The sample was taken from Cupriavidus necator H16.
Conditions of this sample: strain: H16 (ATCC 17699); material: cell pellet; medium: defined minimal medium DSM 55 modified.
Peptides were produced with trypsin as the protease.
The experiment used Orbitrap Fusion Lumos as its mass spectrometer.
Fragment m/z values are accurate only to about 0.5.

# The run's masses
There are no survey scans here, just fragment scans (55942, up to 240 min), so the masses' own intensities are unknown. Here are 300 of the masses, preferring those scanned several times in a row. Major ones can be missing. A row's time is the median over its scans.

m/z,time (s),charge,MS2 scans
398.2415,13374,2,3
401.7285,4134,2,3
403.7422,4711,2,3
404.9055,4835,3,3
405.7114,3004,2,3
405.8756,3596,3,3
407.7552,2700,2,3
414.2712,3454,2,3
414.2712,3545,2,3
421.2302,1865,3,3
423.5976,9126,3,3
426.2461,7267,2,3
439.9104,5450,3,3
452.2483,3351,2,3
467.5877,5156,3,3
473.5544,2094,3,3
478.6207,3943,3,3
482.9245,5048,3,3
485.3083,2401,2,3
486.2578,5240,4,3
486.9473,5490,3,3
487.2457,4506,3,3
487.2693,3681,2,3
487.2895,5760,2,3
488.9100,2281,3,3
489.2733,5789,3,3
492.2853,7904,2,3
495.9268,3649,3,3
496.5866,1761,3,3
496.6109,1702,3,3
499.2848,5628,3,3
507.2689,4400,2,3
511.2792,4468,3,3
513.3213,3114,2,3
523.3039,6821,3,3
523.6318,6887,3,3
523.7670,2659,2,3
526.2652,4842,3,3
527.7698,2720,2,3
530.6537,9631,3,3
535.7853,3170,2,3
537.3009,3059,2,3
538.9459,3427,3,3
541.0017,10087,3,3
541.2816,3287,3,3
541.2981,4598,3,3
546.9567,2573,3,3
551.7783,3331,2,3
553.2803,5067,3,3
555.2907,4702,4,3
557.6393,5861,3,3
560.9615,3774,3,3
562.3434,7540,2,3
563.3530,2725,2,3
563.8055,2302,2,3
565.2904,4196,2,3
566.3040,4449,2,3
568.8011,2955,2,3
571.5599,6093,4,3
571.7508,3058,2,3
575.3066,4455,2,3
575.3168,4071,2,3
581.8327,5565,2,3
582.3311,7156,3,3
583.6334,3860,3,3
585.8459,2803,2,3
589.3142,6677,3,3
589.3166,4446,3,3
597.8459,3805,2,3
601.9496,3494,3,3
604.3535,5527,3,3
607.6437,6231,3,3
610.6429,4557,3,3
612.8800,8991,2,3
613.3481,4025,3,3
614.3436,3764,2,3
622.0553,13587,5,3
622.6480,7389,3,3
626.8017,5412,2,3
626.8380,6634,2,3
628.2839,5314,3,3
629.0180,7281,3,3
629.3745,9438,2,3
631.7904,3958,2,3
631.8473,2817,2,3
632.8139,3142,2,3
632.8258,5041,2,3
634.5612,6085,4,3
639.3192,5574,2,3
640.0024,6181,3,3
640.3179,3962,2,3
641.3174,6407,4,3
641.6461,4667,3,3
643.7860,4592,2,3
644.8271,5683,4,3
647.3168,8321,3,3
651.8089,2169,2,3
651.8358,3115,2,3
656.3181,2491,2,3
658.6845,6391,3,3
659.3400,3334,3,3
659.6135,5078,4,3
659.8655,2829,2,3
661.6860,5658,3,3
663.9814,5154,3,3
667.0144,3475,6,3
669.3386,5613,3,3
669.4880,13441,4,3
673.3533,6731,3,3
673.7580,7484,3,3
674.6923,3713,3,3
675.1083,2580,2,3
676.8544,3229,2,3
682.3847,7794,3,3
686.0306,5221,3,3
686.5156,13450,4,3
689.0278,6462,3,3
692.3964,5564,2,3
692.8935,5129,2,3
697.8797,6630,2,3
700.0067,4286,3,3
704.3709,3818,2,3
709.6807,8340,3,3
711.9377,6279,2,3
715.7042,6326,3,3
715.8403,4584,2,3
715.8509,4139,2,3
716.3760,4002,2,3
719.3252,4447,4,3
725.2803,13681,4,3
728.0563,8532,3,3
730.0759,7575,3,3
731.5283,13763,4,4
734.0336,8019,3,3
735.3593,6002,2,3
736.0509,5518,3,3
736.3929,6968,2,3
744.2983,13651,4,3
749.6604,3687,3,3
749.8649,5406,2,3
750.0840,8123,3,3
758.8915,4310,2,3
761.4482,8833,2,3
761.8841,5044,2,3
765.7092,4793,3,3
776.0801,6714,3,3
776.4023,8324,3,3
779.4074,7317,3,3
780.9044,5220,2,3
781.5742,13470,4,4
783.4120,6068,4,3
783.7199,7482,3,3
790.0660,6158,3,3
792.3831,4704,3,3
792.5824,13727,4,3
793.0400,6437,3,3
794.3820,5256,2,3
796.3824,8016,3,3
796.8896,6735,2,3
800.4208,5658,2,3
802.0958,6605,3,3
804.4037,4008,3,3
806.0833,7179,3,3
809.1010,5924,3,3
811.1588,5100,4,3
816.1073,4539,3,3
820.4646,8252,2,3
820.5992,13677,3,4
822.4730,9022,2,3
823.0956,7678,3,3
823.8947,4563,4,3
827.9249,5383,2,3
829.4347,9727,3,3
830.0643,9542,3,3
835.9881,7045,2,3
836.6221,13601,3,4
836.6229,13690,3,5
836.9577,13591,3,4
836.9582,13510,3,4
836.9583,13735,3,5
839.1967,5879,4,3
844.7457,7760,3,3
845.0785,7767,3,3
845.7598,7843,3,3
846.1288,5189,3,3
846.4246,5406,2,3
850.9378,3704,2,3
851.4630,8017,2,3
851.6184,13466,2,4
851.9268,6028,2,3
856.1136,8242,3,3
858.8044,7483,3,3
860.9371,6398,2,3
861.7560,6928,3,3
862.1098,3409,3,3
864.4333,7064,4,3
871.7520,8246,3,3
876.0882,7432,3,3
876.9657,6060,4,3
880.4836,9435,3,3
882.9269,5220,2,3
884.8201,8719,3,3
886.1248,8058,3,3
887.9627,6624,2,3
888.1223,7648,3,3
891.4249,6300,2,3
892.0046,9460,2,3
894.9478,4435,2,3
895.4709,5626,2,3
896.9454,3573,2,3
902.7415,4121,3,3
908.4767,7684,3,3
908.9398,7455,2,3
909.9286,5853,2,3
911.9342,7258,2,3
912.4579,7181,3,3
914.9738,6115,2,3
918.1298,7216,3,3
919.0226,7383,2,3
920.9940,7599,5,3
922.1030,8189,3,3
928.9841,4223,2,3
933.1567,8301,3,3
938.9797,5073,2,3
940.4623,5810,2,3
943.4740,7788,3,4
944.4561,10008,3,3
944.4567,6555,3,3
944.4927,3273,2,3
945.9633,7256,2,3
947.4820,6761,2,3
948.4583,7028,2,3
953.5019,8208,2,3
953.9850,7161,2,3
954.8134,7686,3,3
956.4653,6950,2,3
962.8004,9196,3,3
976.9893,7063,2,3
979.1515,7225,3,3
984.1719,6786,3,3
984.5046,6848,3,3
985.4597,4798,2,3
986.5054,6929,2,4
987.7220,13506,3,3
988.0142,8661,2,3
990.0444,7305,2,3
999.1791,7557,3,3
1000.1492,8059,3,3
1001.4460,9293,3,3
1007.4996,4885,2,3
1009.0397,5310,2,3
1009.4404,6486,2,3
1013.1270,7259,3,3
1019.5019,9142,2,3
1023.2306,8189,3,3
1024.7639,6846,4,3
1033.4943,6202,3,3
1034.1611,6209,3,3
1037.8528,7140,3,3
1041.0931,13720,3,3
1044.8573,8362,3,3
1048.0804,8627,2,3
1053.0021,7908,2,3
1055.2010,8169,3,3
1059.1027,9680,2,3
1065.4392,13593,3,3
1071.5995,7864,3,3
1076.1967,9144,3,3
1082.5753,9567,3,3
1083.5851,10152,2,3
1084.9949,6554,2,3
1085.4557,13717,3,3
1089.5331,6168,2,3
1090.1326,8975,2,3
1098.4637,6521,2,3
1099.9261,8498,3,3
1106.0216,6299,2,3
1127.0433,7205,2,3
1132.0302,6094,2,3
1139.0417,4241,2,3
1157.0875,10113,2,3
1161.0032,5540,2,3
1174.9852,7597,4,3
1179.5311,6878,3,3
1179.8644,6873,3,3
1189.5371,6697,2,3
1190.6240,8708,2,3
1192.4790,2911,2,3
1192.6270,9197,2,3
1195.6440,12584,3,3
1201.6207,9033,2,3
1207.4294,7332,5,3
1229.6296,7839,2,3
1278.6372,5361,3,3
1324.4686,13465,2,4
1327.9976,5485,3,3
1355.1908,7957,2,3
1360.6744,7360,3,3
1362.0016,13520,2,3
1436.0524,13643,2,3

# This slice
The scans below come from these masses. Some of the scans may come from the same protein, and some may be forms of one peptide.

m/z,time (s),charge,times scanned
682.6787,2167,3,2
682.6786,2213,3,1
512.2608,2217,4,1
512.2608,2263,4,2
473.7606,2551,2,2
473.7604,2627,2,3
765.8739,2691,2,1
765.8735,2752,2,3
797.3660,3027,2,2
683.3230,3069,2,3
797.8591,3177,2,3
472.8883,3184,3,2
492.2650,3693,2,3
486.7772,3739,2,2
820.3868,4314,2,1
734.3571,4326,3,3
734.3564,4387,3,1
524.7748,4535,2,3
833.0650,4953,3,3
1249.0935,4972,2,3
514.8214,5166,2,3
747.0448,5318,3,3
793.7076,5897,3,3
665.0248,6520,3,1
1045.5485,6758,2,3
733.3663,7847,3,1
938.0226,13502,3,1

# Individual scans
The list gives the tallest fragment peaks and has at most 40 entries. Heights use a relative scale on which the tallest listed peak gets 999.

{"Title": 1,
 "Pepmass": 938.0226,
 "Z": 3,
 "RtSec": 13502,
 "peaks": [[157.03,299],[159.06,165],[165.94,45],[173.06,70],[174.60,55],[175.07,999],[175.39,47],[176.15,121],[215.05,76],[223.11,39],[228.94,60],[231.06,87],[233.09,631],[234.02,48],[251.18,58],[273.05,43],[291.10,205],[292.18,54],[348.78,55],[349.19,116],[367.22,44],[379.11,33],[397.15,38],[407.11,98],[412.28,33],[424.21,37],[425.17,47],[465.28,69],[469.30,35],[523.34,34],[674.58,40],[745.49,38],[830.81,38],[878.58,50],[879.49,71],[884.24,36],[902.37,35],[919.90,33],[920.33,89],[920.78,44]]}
Top candidate: unassigned

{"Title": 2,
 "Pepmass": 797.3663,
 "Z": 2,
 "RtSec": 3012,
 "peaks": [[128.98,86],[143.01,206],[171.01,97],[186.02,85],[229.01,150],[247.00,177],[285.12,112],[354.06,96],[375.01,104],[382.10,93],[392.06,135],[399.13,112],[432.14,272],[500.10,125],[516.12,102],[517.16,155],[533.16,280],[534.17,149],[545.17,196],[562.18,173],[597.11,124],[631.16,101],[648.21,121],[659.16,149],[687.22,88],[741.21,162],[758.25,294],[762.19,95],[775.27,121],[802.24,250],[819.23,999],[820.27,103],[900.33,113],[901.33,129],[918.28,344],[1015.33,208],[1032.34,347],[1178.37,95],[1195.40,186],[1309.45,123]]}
Top candidate: GLNNYNVGNDTGKNN (0.99)
Protein: Pilus assembly protein (H16_A0977, Q0KD01)
Labelled peaks: 143.01: a2, 171.01: b2, 229.01: y2-18, 247.00: y2, 285.12: b3, 375.01: y3, 382.10: b4-17, 399.13: b4, 432.14: y4, 516.12: y5-17, 517.16: y10^2, 533.16: y5, 545.17: b5-17, 562.18: b5, 631.16: y6-17, 648.21: y6, 659.16: b6-17, 758.25: b7-17, 762.19: y7, 775.27: b7, 802.24: y8-17, 819.23: y8, 820.27: y8 M+1, 900.33: y9-18, 901.33: y9-17, 918.28: y9, 1015.33: y10-17, 1032.34: y10, 1178.37: y11-17, 1195.40: y11, 1309.45: y12

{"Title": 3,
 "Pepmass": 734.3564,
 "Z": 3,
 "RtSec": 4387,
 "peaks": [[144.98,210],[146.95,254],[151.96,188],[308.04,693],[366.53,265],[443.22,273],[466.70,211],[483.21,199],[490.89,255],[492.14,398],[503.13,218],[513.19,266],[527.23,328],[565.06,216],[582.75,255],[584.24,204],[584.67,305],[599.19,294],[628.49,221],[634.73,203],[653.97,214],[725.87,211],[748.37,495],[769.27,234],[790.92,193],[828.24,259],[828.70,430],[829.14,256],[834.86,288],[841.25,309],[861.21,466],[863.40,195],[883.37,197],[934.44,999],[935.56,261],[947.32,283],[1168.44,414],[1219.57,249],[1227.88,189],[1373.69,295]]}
Top candidate: SGYYDKNPGADVSVQQM(ox)VVK (0.99)
Protein: sn-glycerol-3-phosphate-binding periplasmic protein UgpB (ugpB, Q0K995)
Labelled peaks: 144.98: b2, 146.95: y1, 308.04: b3, 443.22: a4, 492.14: y4, 527.23: b10^2, 584.67: b11^2, 634.73: b12^2, 748.37: y6, 828.24: b7, 934.44: y8, 935.56: y8 M+1, 947.32: y17^2, 1168.44: b11, 1219.57: y11, 1373.69: y13

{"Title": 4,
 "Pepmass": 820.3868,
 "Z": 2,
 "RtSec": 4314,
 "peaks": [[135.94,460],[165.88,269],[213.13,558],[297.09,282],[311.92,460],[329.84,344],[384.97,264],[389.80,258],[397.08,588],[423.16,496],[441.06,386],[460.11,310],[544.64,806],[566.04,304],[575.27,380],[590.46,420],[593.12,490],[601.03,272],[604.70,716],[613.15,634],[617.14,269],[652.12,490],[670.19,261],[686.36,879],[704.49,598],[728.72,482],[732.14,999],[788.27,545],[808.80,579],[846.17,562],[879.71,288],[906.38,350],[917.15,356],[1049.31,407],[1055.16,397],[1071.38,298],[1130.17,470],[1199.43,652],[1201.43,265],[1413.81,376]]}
Top candidate: LPTESEIM(ox)ASM(ox)GVSR (0.90)
Protein: FadR family transcriptional regulator (H16_B0126, Q0K4Z2)
Labelled peaks: 311.92: b3, 423.16: b4-18, 441.06: b4, 652.12: y6, 917.15: b8, 1199.43: y11

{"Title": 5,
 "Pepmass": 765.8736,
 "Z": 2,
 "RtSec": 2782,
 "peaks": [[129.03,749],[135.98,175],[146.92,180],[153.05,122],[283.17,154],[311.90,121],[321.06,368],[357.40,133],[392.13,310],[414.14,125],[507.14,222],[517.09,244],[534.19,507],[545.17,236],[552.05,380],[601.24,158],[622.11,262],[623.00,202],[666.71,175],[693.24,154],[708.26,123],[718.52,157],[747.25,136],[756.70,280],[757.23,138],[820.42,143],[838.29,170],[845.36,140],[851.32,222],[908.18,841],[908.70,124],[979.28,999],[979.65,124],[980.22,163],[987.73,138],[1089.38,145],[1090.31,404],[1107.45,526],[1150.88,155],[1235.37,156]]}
Top candidate: (pyro)-QAIKQAGSAADDASSK (0.99)
Protein: Pilus assembly protein (H16_A0977, Q0KD01)
Labelled peaks: 129.03: y1-18, 146.92: y1, 321.06: y3, 392.13: y4, 507.14: y5, 534.19: b5-18, 545.17: y12-18^2, 552.05: b5, 622.11: y6, 693.24: y7, 747.25: y8-17, 756.70: p-18^2, 820.42: b9-18, 838.29: b9, 851.32: y9, 908.18: y10, 979.28: y11, 1089.38: y12-18, 1090.31: y12-17, 1107.45: y12, 1235.37: y13

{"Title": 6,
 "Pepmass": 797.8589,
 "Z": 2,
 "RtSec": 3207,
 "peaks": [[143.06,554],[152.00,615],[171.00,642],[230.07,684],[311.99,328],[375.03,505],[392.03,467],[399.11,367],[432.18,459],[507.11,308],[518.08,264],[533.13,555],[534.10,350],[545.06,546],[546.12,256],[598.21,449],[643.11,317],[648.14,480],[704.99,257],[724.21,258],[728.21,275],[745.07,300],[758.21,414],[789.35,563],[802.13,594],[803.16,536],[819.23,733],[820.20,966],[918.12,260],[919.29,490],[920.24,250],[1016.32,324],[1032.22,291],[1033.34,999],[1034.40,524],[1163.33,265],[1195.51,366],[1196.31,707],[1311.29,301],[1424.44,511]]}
Compared with scan 2, this peptide measures about 0.99 Da heavier. Recurring here: that scan's b2, b4, y3, y4, y5 and y6.
Top candidate: GLNNYNVGN(deam)DTGKNN (0.75) or GLNNYN(deam)VGNDTGKNN (0.15)
Protein: Pilus assembly protein (H16_A0977, Q0KD01)
Labelled peaks, taking the likeliest candidate: 143.06: a2, 171.00: b2, 375.03: y3, 399.11: b4, 432.18: y4, 533.13: y5, 545.06: b5-17, 546.12: b5-17 M+1, 648.14: y6, 745.07: y7-18, 758.21: b7-17, 820.20: y8, 919.29: y9, 920.24: y9 M+1, 1033.34: y10, 1034.40: y10 M+1, 1163.33: b11, 1196.31: y11, 1424.44: y13

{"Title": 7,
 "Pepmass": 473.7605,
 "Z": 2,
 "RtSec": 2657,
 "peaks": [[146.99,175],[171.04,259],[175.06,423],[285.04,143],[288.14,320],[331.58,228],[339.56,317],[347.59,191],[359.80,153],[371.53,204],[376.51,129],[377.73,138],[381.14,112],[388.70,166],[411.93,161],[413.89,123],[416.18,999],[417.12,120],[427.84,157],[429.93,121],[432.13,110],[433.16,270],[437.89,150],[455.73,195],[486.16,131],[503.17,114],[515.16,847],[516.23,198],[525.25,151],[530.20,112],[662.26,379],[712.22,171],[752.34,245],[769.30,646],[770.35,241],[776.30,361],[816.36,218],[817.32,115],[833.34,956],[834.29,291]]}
Top candidate: LGNM(ox)VQIR (0.99)
Protein: sn-glycerol-3-phosphate-binding periplasmic protein UgpB (ugpB, Q0K995)
Labelled peaks: 171.04: b2, 175.06: y1, 285.04: b3, 288.14: y2, 331.58: y5^2, 388.70: y6^2, 416.18: y3, 417.12: y3 M+1, 432.13: b4, 503.17: a5, 515.16: y4, 516.23: y4 M+1, 662.26: y5, 776.30: y6, 816.36: y7-17, 817.32: y7-17 M+1, 833.34: y7, 834.29: y7 M+1

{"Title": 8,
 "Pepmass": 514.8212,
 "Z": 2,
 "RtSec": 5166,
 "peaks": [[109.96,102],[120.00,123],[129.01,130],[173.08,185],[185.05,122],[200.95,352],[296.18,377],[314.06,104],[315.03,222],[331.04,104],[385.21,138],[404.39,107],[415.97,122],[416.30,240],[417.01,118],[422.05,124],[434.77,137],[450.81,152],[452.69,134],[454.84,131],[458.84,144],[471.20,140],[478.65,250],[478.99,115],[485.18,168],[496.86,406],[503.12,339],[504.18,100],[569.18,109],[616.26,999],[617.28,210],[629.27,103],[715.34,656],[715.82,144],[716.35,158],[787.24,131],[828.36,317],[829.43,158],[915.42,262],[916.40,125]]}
Top candidate: LSLVLSPTAK (0.99)
Protein: Putative TonB-dependent outer membrane receptor (PHG028, Q7WXT8)
Labelled peaks: 129.01: y1-18, 173.08: a2, 200.95: b2, 296.18: b3-18, 314.06: b3, 385.21: a4, 416.30: y4, 485.18: y5-18, 503.12: y5, 504.18: y5 M+1, 616.26: y6, 617.28: y6 M+1, 715.34: y7, 828.36: y8, 829.43: y8 M+1, 915.42: y9, 916.40: y9 M+1

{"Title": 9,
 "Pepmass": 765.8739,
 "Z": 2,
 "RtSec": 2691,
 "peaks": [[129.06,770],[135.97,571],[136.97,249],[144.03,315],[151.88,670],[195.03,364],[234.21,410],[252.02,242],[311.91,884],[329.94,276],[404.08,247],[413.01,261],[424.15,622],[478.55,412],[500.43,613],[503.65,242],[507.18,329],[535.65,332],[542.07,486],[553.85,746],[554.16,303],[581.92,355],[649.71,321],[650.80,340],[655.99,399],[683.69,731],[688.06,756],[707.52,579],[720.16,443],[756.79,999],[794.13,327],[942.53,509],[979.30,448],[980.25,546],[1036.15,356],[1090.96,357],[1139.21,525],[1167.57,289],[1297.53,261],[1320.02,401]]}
Top candidate: (pyro)-QAIKQAGSAADDASSK (0.90)
Protein: Pilus assembly protein (H16_A0977, Q0KD01)
Labelled peaks: 129.06: y1-18, 234.21: y2, 424.15: b4, 503.65: b11-18^2, 507.18: y5, 554.16: y12^2, 756.79: p-18^2, 979.30: y11, 1297.53: b14

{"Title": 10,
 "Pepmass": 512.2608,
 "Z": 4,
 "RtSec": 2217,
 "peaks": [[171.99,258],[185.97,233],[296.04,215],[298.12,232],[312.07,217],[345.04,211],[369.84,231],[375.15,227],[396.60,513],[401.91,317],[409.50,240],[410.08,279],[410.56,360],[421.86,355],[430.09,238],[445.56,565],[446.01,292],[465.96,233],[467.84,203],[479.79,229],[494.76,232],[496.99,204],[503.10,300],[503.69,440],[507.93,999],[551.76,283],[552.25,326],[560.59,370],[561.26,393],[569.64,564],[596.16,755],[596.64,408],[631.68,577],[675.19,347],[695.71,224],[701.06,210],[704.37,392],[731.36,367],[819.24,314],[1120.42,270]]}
Top candidate: QAIKQAGSAADDASSKANQGK (0.99)
Protein: Pilus assembly protein (H16_A0977, Q0KD01)
Labelled peaks: 171.99: a2, 185.97: y2-18, 296.04: b3-17, 410.08: y8^2, 421.86: y13^3, 446.01: y4, 503.69: y10^2, 507.93: p-18^4, 551.76: y11-18^2, 561.26: y11^2, 596.16: y12^2, 631.68: y13^2, 675.19: y14^2, 701.06: b15^2, 819.24: y8, 1120.42: y11

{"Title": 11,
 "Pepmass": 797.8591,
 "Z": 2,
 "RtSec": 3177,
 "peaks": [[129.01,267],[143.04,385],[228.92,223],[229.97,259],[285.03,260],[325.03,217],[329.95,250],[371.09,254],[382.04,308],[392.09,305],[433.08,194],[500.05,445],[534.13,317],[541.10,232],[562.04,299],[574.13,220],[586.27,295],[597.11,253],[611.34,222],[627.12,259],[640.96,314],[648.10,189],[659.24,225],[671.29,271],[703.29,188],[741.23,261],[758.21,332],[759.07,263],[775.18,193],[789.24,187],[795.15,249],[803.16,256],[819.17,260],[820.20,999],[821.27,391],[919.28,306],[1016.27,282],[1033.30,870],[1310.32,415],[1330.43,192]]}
Top candidate: GLNNYNVGNDTGKN(deam)N (0.30) or GLNNYNVGNDTGKNN(deam) (0.25)
Protein: Pilus assembly protein (H16_A0977, Q0KD01), if the peptide is right
Labelled peaks, taking the likeliest candidate: 143.04: a2, 229.97: y2-18, 285.03: b3, 371.09: a4, 382.04: b4-17 or y7^2, 433.08: y4, 534.13: y5, 562.04: b5, 648.10: a6, 659.24: b6-17, 758.21: b7-17, 775.18: b7, 803.16: y8-17, 820.20: y8, 821.27: y8 M+1, 919.28: y9, 1016.27: y10-17, 1033.30: y10, 1310.32: y12, 1330.43: b13-17

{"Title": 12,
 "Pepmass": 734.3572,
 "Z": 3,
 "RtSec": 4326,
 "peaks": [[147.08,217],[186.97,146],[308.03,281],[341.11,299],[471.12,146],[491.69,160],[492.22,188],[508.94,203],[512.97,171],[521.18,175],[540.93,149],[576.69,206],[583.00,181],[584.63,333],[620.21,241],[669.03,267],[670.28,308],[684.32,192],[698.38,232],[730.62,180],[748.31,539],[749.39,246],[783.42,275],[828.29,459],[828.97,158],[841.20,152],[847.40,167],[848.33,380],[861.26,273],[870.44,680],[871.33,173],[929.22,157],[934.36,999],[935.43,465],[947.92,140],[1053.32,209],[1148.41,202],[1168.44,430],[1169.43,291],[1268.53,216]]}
The same precursor as scan 3. Shared peaks include that scan's b3, b7, b11, b11^2, y1, y4, y6 and y8.
Top candidate: SGYYDKNPGADVSVQQM(ox)VVK (0.99)
Protein: sn-glycerol-3-phosphate-binding periplasmic protein UgpB (ugpB, Q0K995)
Labelled peaks: 147.08: y1, 308.03: b3, 471.12: b4, 491.69: b9^2, 492.22: y4, 584.63: b11^2, 620.21: y5, 748.31: y6, 749.39: y6 M+1, 828.29: b7, 847.40: y7, 929.22: b17^2, 934.36: y8, 935.43: y8 M+1, 947.92: y17^2, 1053.32: b10, 1148.41: y10, 1168.44: b11, 1169.43: b11 M+1

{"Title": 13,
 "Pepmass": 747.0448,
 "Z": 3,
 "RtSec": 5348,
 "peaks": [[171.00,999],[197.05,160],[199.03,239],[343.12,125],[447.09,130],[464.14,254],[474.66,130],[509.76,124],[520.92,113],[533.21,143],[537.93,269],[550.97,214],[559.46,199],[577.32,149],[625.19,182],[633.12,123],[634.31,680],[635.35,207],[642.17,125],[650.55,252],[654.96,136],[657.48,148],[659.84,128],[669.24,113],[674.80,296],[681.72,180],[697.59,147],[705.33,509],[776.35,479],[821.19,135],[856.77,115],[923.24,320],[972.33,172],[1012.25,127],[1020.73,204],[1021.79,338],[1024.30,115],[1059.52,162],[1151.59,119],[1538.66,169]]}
Top candidate: VVPVNKGNYDETM(ox)AAGIAAFR (0.99)
Protein: sn-glycerol-3-phosphate-binding periplasmic protein UgpB (ugpB, Q0K995)
Labelled peaks: 171.00: a2, 197.05: y3^2, 199.03: b2, 447.09: y4-17, 464.14: y4, 577.32: y5 or y11^2, 634.31: y6, 635.35: y6 M+1, 705.33: y7, 776.35: y8, 923.24: y17^2 or y9, 972.33: y18^2, 1020.73: y19^2

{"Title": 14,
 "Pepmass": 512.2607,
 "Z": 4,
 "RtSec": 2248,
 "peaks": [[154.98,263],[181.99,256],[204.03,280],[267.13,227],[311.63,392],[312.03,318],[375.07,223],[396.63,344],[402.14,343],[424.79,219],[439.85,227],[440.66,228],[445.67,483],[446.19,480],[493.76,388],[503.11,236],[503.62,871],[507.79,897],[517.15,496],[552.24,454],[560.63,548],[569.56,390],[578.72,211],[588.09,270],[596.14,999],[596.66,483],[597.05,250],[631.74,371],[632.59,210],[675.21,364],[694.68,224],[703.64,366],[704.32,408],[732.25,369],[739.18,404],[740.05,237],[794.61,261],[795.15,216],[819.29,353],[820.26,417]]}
The same precursor as scan 10. Shared peaks include that scan's y4, y8, y10^2, y12^2, y13^2 and y14^2.
Top candidate: QAIKQAGSAADDASSKANQGK (0.99)
Protein: Pilus assembly protein (H16_A0977, Q0KD01)
Labelled peaks: 181.99: b2-18, 204.03: y2, 446.19: y4, 503.62: y10^2, 507.79: p-18^4, 517.15: y5, 560.63: y11^2, 578.72: b12^2 or y18^3, 596.14: y12^2, 631.74: y13^2, 675.21: y14^2, 704.32: y15^2, 732.25: y7, 739.18: y16^2, 819.29: y8

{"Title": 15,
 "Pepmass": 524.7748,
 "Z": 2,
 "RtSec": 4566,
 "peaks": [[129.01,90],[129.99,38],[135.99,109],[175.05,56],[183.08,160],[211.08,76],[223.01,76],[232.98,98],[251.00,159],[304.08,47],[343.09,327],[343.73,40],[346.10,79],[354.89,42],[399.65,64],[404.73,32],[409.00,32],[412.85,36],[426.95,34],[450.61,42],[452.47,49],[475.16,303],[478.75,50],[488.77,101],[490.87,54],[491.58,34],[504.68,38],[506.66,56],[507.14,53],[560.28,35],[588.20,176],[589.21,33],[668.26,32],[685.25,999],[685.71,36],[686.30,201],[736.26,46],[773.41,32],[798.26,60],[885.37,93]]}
Top candidate: YSLPLGGGER (0.99)
Protein: Putative TonB-dependent outer membrane receptor (PHG028, Q7WXT8)
Labelled peaks: 175.05: y1, 223.01: a2, 232.98: b2-18, 251.00: b2, 304.08: y2, 343.09: y7^2 or y3-18, 346.10: b3-18, 399.65: y8^2, 475.16: y5, 588.20: y6, 589.21: y6 M+1, 668.26: y7-17, 685.25: y7, 798.26: y8, 885.37: y9

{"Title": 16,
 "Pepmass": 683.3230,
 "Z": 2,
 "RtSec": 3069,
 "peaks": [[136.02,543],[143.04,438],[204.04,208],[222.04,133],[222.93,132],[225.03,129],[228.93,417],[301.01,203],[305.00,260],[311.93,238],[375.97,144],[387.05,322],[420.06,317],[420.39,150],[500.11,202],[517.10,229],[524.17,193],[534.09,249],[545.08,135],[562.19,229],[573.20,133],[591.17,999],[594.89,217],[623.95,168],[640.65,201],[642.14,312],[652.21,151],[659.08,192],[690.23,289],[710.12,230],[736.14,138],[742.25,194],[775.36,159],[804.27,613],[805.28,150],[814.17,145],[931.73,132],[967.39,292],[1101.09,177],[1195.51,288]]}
Compared with scan 2, the neutral mass is about 228.09 Da lighter. The peaks in common include scan 2's b5 and b7. Shifted by that mass: scan 2's y4 to 204.04 (y2 here), y5 to 305.00 (y3 here), y6 to 420.06 (y4 here), y7 to 534.09 (y5 here), y8 to 591.17 (y6 here).
Top candidate: GLNNYNVGNDTGK (0.99)
Protein: Pilus assembly protein (H16_A0977, Q0KD01)
Labelled peaks: 136.02: imm(Y), 143.04: a2, 204.04: y2, 305.00: y3, 420.06: y4, 517.10: y5-17, 534.09: y5, 545.08: b5-17, 562.19: b5, 573.20: y6-18, 591.17: y6, 690.23: y7, 775.36: b7, 804.27: y8, 805.28: y8 M+1, 967.39: y9, 1195.51: y11

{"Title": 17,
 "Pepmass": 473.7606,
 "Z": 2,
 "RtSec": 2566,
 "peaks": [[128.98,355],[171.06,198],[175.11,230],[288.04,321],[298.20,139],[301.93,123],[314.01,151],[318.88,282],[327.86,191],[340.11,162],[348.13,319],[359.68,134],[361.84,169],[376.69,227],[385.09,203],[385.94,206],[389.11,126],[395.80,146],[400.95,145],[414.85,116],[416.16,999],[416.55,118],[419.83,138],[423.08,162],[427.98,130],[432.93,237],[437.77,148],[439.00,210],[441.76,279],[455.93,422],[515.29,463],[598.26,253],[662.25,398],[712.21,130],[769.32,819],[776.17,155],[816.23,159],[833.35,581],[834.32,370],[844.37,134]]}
Same precursor as scan 7, but 2 min earlier. Recurring here: scan 7's b2, y1, y2, y3, y4, y5 and y7.
Top candidate: LGNM(ox)VQIR (0.99)
Protein: sn-glycerol-3-phosphate-binding periplasmic protein UgpB (ugpB, Q0K995)
Labelled peaks: 171.06: b2, 175.11: y1, 288.04: y2, 416.16: y3, 515.29: y4, 662.25: y5, 833.35: y7, 834.32: y7 M+1

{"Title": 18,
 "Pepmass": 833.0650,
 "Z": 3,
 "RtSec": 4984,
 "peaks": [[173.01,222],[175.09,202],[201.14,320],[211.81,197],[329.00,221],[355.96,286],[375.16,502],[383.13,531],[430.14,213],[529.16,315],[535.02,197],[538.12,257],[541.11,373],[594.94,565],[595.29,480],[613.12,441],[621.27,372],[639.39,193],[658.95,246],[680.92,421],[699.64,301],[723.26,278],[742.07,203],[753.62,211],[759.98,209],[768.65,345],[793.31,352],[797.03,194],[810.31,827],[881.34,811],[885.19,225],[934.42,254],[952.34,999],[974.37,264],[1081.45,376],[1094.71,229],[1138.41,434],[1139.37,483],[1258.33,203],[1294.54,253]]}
Top candidate: TVTVQGSQAEADATGEAASQGYVTR (0.99)
Protein: Putative TonB-dependent outer membrane receptor (PHG028, Q7WXT8)
Labelled peaks: 173.01: a2, 175.09: y1, 201.14: b2 or b4^2, 375.16: y3, 383.13: b4-18, 529.16: b5, 538.12: y4, 541.11: y10^2, 595.29: y5, 699.64: b15-18^2, 723.26: y6, 793.31: y7-17, 810.31: y7, 881.34: y8, 934.42: y9-18, 952.34: y9, 1081.45: y10, 1138.41: y11

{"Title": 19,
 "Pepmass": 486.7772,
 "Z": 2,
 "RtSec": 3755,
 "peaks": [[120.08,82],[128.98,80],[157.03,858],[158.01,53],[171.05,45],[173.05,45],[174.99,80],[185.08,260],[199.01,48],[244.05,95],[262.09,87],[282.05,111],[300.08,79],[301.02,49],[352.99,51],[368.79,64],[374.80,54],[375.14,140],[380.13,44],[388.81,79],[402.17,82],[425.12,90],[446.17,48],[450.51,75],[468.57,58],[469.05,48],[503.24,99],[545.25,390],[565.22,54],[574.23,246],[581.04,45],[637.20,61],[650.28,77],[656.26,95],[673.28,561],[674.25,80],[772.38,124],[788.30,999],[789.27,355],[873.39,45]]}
Top candidate: AIDQGLISR (0.99)
Protein: Putative TonB-dependent outer membrane receptor (PHG028, Q7WXT8)
Labelled peaks: 157.03: a2 or y1-18, 174.99: y1, 185.08: b2, 244.05: y2-18, 262.09: y2, 282.05: b3-18, 300.08: b3, 375.14: y3, 545.25: y5, 656.26: y6-17, 673.28: y6, 674.25: y6 M+1, 788.30: y7, 789.27: y7 M+1

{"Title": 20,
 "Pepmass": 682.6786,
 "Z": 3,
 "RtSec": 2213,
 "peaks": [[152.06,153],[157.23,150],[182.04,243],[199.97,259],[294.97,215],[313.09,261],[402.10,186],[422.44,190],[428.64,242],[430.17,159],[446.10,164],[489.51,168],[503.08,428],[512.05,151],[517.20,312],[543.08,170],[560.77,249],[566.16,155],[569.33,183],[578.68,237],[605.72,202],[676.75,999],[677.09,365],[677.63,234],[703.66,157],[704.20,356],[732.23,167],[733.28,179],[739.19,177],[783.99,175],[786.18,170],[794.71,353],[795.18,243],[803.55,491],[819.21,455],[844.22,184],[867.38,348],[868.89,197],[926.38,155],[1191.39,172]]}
Same neutral mass as scan 10, at another charge and at about the same time. Recurring here: that scan's y4, y8 and y11^2.
Top candidate: QAIKQAGSAADDASSKANQGK (0.99)
Protein: Pilus assembly protein (H16_A0977, Q0KD01)
Labelled peaks: 157.23: b3^2, 182.04: b2-18, 199.97: b2, 313.09: b3, 428.64: b9^2, 446.10: y4, 503.08: y10^2, 517.20: y5, 560.77: y11^2, 569.33: b5, 578.68: b12^2 or y18^3, 605.72: b13-17^2 or b13-18^2, 676.75: p-18^3, 704.20: y15^2, 732.23: y7, 739.19: y16^2, 803.55: y17^2, 819.21: y8, 867.38: y18^2, 926.38: b10, 1191.39: y12

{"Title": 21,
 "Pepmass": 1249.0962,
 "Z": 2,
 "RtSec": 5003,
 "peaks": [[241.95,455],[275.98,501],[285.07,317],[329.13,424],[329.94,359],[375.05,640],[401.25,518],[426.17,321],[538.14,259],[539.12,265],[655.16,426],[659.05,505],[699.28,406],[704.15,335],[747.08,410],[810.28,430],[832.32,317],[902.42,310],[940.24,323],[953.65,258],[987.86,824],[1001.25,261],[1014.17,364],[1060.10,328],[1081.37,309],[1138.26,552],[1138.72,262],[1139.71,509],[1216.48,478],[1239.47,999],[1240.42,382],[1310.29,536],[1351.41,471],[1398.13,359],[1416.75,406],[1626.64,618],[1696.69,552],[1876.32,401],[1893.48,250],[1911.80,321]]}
The same neutral mass as scan 18, in a different charge state and at about the same time. Recurring here: scan 18's y3, y4, y7, y10 and y11.
Top candidate: TVTVQGSQAEADATGEAASQGYVTR (0.99)
Protein: Putative TonB-dependent outer membrane receptor (PHG028, Q7WXT8)
Labelled peaks: 275.98: y2, 375.05: y3, 401.25: b4, 538.14: y4, 655.16: b7-18, 810.28: y7, 1001.25: b10, 1081.37: y10, 1138.26: y11, 1239.47: y12, 1310.29: y13, 1416.75: b15, 1696.69: y17, 1911.80: y19

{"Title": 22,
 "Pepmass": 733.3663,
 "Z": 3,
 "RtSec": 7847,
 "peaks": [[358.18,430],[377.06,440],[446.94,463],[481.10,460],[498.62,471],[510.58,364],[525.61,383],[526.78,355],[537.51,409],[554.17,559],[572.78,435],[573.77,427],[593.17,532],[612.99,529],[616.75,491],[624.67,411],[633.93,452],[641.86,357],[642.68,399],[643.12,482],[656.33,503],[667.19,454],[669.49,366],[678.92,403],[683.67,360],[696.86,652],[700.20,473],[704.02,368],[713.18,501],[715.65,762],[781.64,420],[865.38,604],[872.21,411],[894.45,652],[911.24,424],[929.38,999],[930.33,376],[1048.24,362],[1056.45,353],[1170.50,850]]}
Top candidate: AGGSPAILQVFEVGTATM(ox)M(ox)SAK (0.90)
Protein: sn-glycerol-3-phosphate-binding periplasmic protein UgpB (ugpB, Q0K995)
Labelled peaks: 554.17: b7, 667.19: b8, 700.20: y6, 872.21: y8, 894.45: b10, 929.38: y9, 930.33: y9 M+1, 1170.50: b12

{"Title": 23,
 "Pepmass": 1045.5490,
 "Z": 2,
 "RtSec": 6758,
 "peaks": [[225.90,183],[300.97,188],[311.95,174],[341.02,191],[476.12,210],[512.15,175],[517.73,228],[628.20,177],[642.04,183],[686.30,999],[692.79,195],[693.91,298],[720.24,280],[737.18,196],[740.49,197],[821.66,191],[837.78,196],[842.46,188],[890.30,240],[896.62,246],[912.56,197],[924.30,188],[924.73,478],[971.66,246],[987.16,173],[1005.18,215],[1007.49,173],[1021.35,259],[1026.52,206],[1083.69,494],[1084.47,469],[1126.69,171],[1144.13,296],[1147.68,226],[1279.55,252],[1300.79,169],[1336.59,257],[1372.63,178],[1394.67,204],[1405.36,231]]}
Top candidate: ELPANNDGPVGALGVPLTAER (0.90)
Protein: peptidoglycan lytic exotransglycosylase (mltA, Q0K6I8)
Labelled peaks: 311.95: a3, 476.12: y4, 686.30: y6, 737.18: b7-17, 842.46: y8, 890.30: b9-18, 924.73: y19^2, 1007.49: b10, 1026.52: y10, 1083.69: y11, 1279.55: y13, 1336.59: y14

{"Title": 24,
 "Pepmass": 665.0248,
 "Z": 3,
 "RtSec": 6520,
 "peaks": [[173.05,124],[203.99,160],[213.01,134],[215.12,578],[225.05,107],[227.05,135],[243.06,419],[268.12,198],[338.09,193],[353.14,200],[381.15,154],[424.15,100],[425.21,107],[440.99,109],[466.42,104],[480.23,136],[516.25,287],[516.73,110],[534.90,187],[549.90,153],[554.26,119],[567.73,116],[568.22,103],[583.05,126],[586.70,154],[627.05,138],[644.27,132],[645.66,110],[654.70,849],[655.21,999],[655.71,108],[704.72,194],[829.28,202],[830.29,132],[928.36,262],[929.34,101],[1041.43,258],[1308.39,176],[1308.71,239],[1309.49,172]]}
Top candidate: ELLETVPGLIVTQHSGDGK (0.90)
Protein: Putative TonB-dependent outer membrane receptor (PHG028, Q7WXT8)
Labelled peaks: 203.99: y2, 215.12: a2, 225.05: b2-18, 243.06: b2, 338.09: b3-18, 568.22: b5-18, 583.05: b11^2, 655.21: y13^2, 704.72: y14^2, 829.28: y8, 830.29: y8 M+1, 928.36: y9, 929.34: y9 M+1, 1041.43: y10, 1308.71: y13

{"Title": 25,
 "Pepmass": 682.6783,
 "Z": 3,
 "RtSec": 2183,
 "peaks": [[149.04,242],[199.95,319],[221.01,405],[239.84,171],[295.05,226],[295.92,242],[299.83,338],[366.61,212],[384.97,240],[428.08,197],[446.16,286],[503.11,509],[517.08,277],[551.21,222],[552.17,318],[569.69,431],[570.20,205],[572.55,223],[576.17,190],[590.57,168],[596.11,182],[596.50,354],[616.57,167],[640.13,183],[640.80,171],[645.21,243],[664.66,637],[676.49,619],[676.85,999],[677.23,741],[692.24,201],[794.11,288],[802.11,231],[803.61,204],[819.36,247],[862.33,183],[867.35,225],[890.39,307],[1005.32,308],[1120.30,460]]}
Same neutral mass as scan 14, at another charge. Shared peaks include that scan's y4, y5, y8 and y12^2.
Top candidate: QAIKQAGSAADDASSKANQGK (0.99)
Protein: Pilus assembly protein (H16_A0977, Q0KD01)
Labelled peaks: 199.95: b2, 221.01: b4^2, 295.05: b3-18, 295.92: b3-17, 366.61: y7^2, 428.08: y4-18 or b9^2, 446.16: y4, 503.11: y10^2, 517.08: y5, 551.21: b5-18, 569.69: b12-18^2, 596.50: y12^2, 616.57: y19^3, 640.13: b6 or y20^3, 645.21: y6, 676.85: p-18^3, 692.24: b15-18^2, 803.61: y17^2, 819.36: y8, 867.35: y18^2, 890.39: y9, 1005.32: y10, 1120.30: y11

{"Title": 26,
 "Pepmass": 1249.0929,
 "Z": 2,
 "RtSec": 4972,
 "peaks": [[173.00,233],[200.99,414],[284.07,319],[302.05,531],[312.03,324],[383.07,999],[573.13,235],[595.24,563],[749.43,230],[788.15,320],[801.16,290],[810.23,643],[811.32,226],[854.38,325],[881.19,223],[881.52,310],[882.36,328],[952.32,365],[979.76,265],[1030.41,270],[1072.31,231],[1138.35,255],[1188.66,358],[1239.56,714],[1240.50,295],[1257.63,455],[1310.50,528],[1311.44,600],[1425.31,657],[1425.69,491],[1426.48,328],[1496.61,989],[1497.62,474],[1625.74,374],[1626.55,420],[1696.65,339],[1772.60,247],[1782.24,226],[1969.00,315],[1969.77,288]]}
Same neutral mass as scan 18, in a different charge state and at about the same time. The peaks in common include scan 18's y5, y7, y8, y9 and y11.
Top candidate: TVTVQGSQAEADATGEAASQGYVTR (0.99)
Protein: Putative TonB-dependent outer membrane receptor (PHG028, Q7WXT8)
Labelled peaks: 173.00: a2, 200.99: b2, 284.07: b3-18, 302.05: b3, 383.07: b4-18, 595.24: y5, 801.16: b8, 810.23: y7, 811.32: y7 M+1, 854.38: b9-18, 881.52: y8, 952.32: y9, 1072.31: b11, 1138.35: y11, 1239.56: y12, 1310.50: y13, 1425.69: y14, 1496.61: y15, 1497.62: y15 M+1, 1625.74: y16, 1626.55: y16 M+1, 1696.65: y17

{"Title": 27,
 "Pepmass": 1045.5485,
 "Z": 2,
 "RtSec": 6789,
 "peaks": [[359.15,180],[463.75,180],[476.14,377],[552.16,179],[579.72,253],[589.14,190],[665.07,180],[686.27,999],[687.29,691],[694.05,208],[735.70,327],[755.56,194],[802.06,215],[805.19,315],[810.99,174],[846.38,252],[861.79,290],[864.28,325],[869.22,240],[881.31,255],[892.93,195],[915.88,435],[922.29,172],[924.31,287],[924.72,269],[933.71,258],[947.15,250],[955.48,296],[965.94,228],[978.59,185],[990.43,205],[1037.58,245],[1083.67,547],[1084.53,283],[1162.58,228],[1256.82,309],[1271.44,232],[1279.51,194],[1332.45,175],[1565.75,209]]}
The same precursor as scan 23. Shared peaks include that scan's y4, y6, y11, y13 and y19^2.
Top candidate: ELPANNDGPVGALGVPLTAER (0.90)
Protein: peptidoglycan lytic exotransglycosylase (mltA, Q0K6I8)
Labelled peaks: 476.14: y4, 589.14: y5, 686.27: y6, 924.31: y19^2, 955.48: y9, 990.43: b10-17, 1083.67: y11, 1084.53: y11 M+1, 1279.51: y13, 1565.75: y16

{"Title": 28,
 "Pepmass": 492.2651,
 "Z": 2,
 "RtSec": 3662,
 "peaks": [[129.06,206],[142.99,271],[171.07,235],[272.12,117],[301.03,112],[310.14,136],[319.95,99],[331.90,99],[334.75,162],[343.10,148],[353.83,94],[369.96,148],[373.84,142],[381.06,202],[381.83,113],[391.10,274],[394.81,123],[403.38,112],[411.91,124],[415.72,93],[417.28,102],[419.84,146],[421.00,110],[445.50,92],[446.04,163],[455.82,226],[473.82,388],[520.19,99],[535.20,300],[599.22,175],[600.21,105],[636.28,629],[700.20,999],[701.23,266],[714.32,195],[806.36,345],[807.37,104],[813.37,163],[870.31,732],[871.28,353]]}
Top candidate: LGITAM(ox)AYK (0.99)
Protein: Putative TonB-dependent outer membrane receptor (PHG028, Q7WXT8)
Labelled peaks: 129.06: y1-18, 142.99: a2, 171.07: b2, 310.14: y2, 381.06: y3, 599.22: y5, 700.20: y6, 701.23: y6 M+1, 813.37: y7, 870.31: y8, 871.28: y8 M+1

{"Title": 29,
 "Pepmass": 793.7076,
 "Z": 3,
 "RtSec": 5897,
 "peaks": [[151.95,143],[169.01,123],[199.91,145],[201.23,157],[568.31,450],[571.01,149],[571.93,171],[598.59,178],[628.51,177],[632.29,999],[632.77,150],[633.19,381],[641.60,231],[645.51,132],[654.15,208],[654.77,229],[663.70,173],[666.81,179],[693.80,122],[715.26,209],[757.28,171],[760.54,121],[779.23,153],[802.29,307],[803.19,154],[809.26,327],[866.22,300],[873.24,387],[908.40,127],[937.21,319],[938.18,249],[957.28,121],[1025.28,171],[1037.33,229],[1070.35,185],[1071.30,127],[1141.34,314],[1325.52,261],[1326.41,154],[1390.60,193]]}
Top candidate: GFNLDHGTDLATTVASM(ox)PVNM(ox)R (0.90)
Protein: Putative TonB-dependent outer membrane receptor (PHG028, Q7WXT8)
Labelled peaks: 571.01: b11^2, 632.29: y5, 663.70: b13-17^2 or b13-18^2, 757.28: b15^2, 779.23: y6, 866.22: y7, 908.40: y17-17^2 or y17-18^2, 937.21: y8, 957.28: b9, 1070.35: b10, 1071.30: b10 M+1, 1141.34: b11, 1325.52: b13-18, 1326.41: b13-18 M+1

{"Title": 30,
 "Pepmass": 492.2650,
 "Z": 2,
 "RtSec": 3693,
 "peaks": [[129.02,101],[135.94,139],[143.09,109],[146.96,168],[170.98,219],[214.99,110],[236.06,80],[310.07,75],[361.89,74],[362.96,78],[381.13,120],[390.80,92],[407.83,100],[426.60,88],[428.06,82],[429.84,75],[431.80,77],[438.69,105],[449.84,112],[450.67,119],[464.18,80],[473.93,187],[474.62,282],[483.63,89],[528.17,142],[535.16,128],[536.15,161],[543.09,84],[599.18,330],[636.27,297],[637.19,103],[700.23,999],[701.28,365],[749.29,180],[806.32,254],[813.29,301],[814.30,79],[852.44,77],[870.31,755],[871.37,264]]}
Same precursor as scan 28. Shared peaks include that scan's b2, y2, y3, y5, y6, y7 and y8.
Top candidate: LGITAM(ox)AYK (0.99)
Protein: Putative TonB-dependent outer membrane receptor (PHG028, Q7WXT8)
Labelled peaks: 129.02: y1-18, 135.94: imm(Y), 143.09: a2, 146.96: y1, 170.98: b2, 310.07: y2, 362.96: y3-18, 381.13: y3, 528.17: y4, 599.18: y5, 700.23: y6, 701.28: y6 M+1, 813.29: y7, 814.30: y7 M+1, 852.44: y8-18, 870.31: y8, 871.37: y8 M+1

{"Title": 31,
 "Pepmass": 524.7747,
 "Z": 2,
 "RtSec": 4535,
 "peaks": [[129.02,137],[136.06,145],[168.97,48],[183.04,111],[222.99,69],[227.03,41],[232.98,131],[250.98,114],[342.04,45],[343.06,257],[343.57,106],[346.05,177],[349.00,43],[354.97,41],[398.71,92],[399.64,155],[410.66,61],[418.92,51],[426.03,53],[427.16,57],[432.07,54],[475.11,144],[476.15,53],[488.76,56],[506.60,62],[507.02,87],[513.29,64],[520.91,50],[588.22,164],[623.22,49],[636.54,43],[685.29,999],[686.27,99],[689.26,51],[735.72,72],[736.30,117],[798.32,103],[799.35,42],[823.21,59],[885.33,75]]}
The same precursor as scan 15. The peaks in common include that scan's b2, y5, y6, y7, y8, y8^2 and y9.
Top candidate: YSLPLGGGER (0.99)
Protein: Putative TonB-dependent outer membrane receptor (PHG028, Q7WXT8)
Labelled peaks: 222.99: a2, 232.98: b2-18, 250.98: b2, 343.57: y7^2, 346.05: b3-18, 399.64: y8^2, 475.11: y5, 476.15: y5 M+1, 588.22: y6, 685.29: y7, 686.27: y7 M+1, 798.32: y8, 799.35: y8 M+1, 885.33: y9

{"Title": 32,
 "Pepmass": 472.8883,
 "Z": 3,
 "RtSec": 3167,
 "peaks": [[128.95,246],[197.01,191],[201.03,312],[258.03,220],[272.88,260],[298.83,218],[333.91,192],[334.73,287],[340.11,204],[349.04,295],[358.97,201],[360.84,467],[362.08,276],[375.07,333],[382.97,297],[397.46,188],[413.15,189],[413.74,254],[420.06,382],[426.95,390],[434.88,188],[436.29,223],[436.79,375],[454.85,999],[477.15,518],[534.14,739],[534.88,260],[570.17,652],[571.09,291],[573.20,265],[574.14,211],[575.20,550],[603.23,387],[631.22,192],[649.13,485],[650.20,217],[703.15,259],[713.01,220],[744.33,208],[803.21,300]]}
Top candidate: FGHIDPTDGGASSR (0.99)
Protein: Putative TonB-dependent outer membrane receptor (PHG028, Q7WXT8)
Labelled peaks: 349.04: y3, 420.06: y4, 477.15: y5, 534.14: y6, 534.88: b11^2, 570.17: b5, 571.09: b5 M+1, 649.13: y7, 650.20: y7 M+1

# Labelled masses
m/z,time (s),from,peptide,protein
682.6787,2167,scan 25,QAIKQAGSAADDASSKANQGK,Pilus assembly protein (Q0KD01)
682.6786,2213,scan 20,QAIKQAGSAADDASSKANQGK,Pilus assembly protein (Q0KD01)
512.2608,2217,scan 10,QAIKQAGSAADDASSKANQGK,Pilus assembly protein (Q0KD01)
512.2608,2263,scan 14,QAIKQAGSAADDASSKANQGK,Pilus assembly protein (Q0KD01)
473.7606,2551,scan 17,LGNM(ox)VQIR,ugpB
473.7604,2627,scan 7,LGNM(ox)VQIR,ugpB
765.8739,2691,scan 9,(pyro)-QAIKQAGSAADDASSK,Pilus assembly protein (Q0KD01)
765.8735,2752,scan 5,(pyro)-QAIKQAGSAADDASSK,Pilus assembly protein (Q0KD01)
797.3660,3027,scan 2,GLNNYNVGNDTGKNN,Pilus assembly protein (Q0KD01)
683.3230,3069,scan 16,GLNNYNVGNDTGK,Pilus assembly protein (Q0KD01)
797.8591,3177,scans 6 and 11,GLNNYNVGN(deam)DTGKNN (site uncertain),Pilus assembly protein (Q0KD01)
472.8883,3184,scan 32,FGHIDPTDGGASSR,PHG028
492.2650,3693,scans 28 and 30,LGITAM(ox)AYK,PHG028
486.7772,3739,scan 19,AIDQGLISR,PHG028
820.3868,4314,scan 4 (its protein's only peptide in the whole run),LPTESEIM(ox)ASM(ox)GVSR,FadR family transcriptional regulator (Q0K4Z2) (rests on one peptide)
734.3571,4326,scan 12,SGYYDKNPGADVSVQQM(ox)VVK,ugpB
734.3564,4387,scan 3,SGYYDKNPGADVSVQQM(ox)VVK,ugpB
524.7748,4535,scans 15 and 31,YSLPLGGGER,PHG028
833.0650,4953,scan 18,TVTVQGSQAEADATGEAASQGYVTR,PHG028
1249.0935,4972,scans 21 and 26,TVTVQGSQAEADATGEAASQGYVTR,PHG028
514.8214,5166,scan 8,LSLVLSPTAK,PHG028
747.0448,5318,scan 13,VVPVNKGNYDETM(ox)AAGIAAFR,ugpB
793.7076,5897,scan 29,GFNLDHGTDLATTVASM(ox)PVNM(ox)R,PHG028
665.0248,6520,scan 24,ELLETVPGLIVTQHSGDGK,PHG028
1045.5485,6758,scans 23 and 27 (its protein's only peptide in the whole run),ELPANNDGPVGALGVPLTAER,mltA (rests on one peptide)
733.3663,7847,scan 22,AGGSPAILQVFEVGTATM(ox)M(ox)SAK,ugpB
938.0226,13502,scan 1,no label,-

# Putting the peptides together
- Scans 2, 5, 6, 9, 10, 14, 16, 20 and 25: 4 peptides of Pilus assembly protein (H16_A0977, Q0KD01). These scans cover residues 76-111 of its 111 residues. Scan 11 may belong here too.
- Scans 3, 7, 12, 13, 17 and 22: 4 peptides of sn-glycerol-3-phosphate-binding periplasmic protein UgpB (ugpB, Q0K995). These scans cover residues 58-100, 361-380 and 390-397 of its 438 residues.
- Scans 8, 15, 18, 19, 21, 24, 26, 28, 29, 30, 31 and 32: 8 peptides of Putative TonB-dependent outer membrane receptor (PHG028, Q7WXT8). These scans cover residues 76-100, 113-131, 139-160, 268-286, 299-321 and 482-491 of its 738 residues.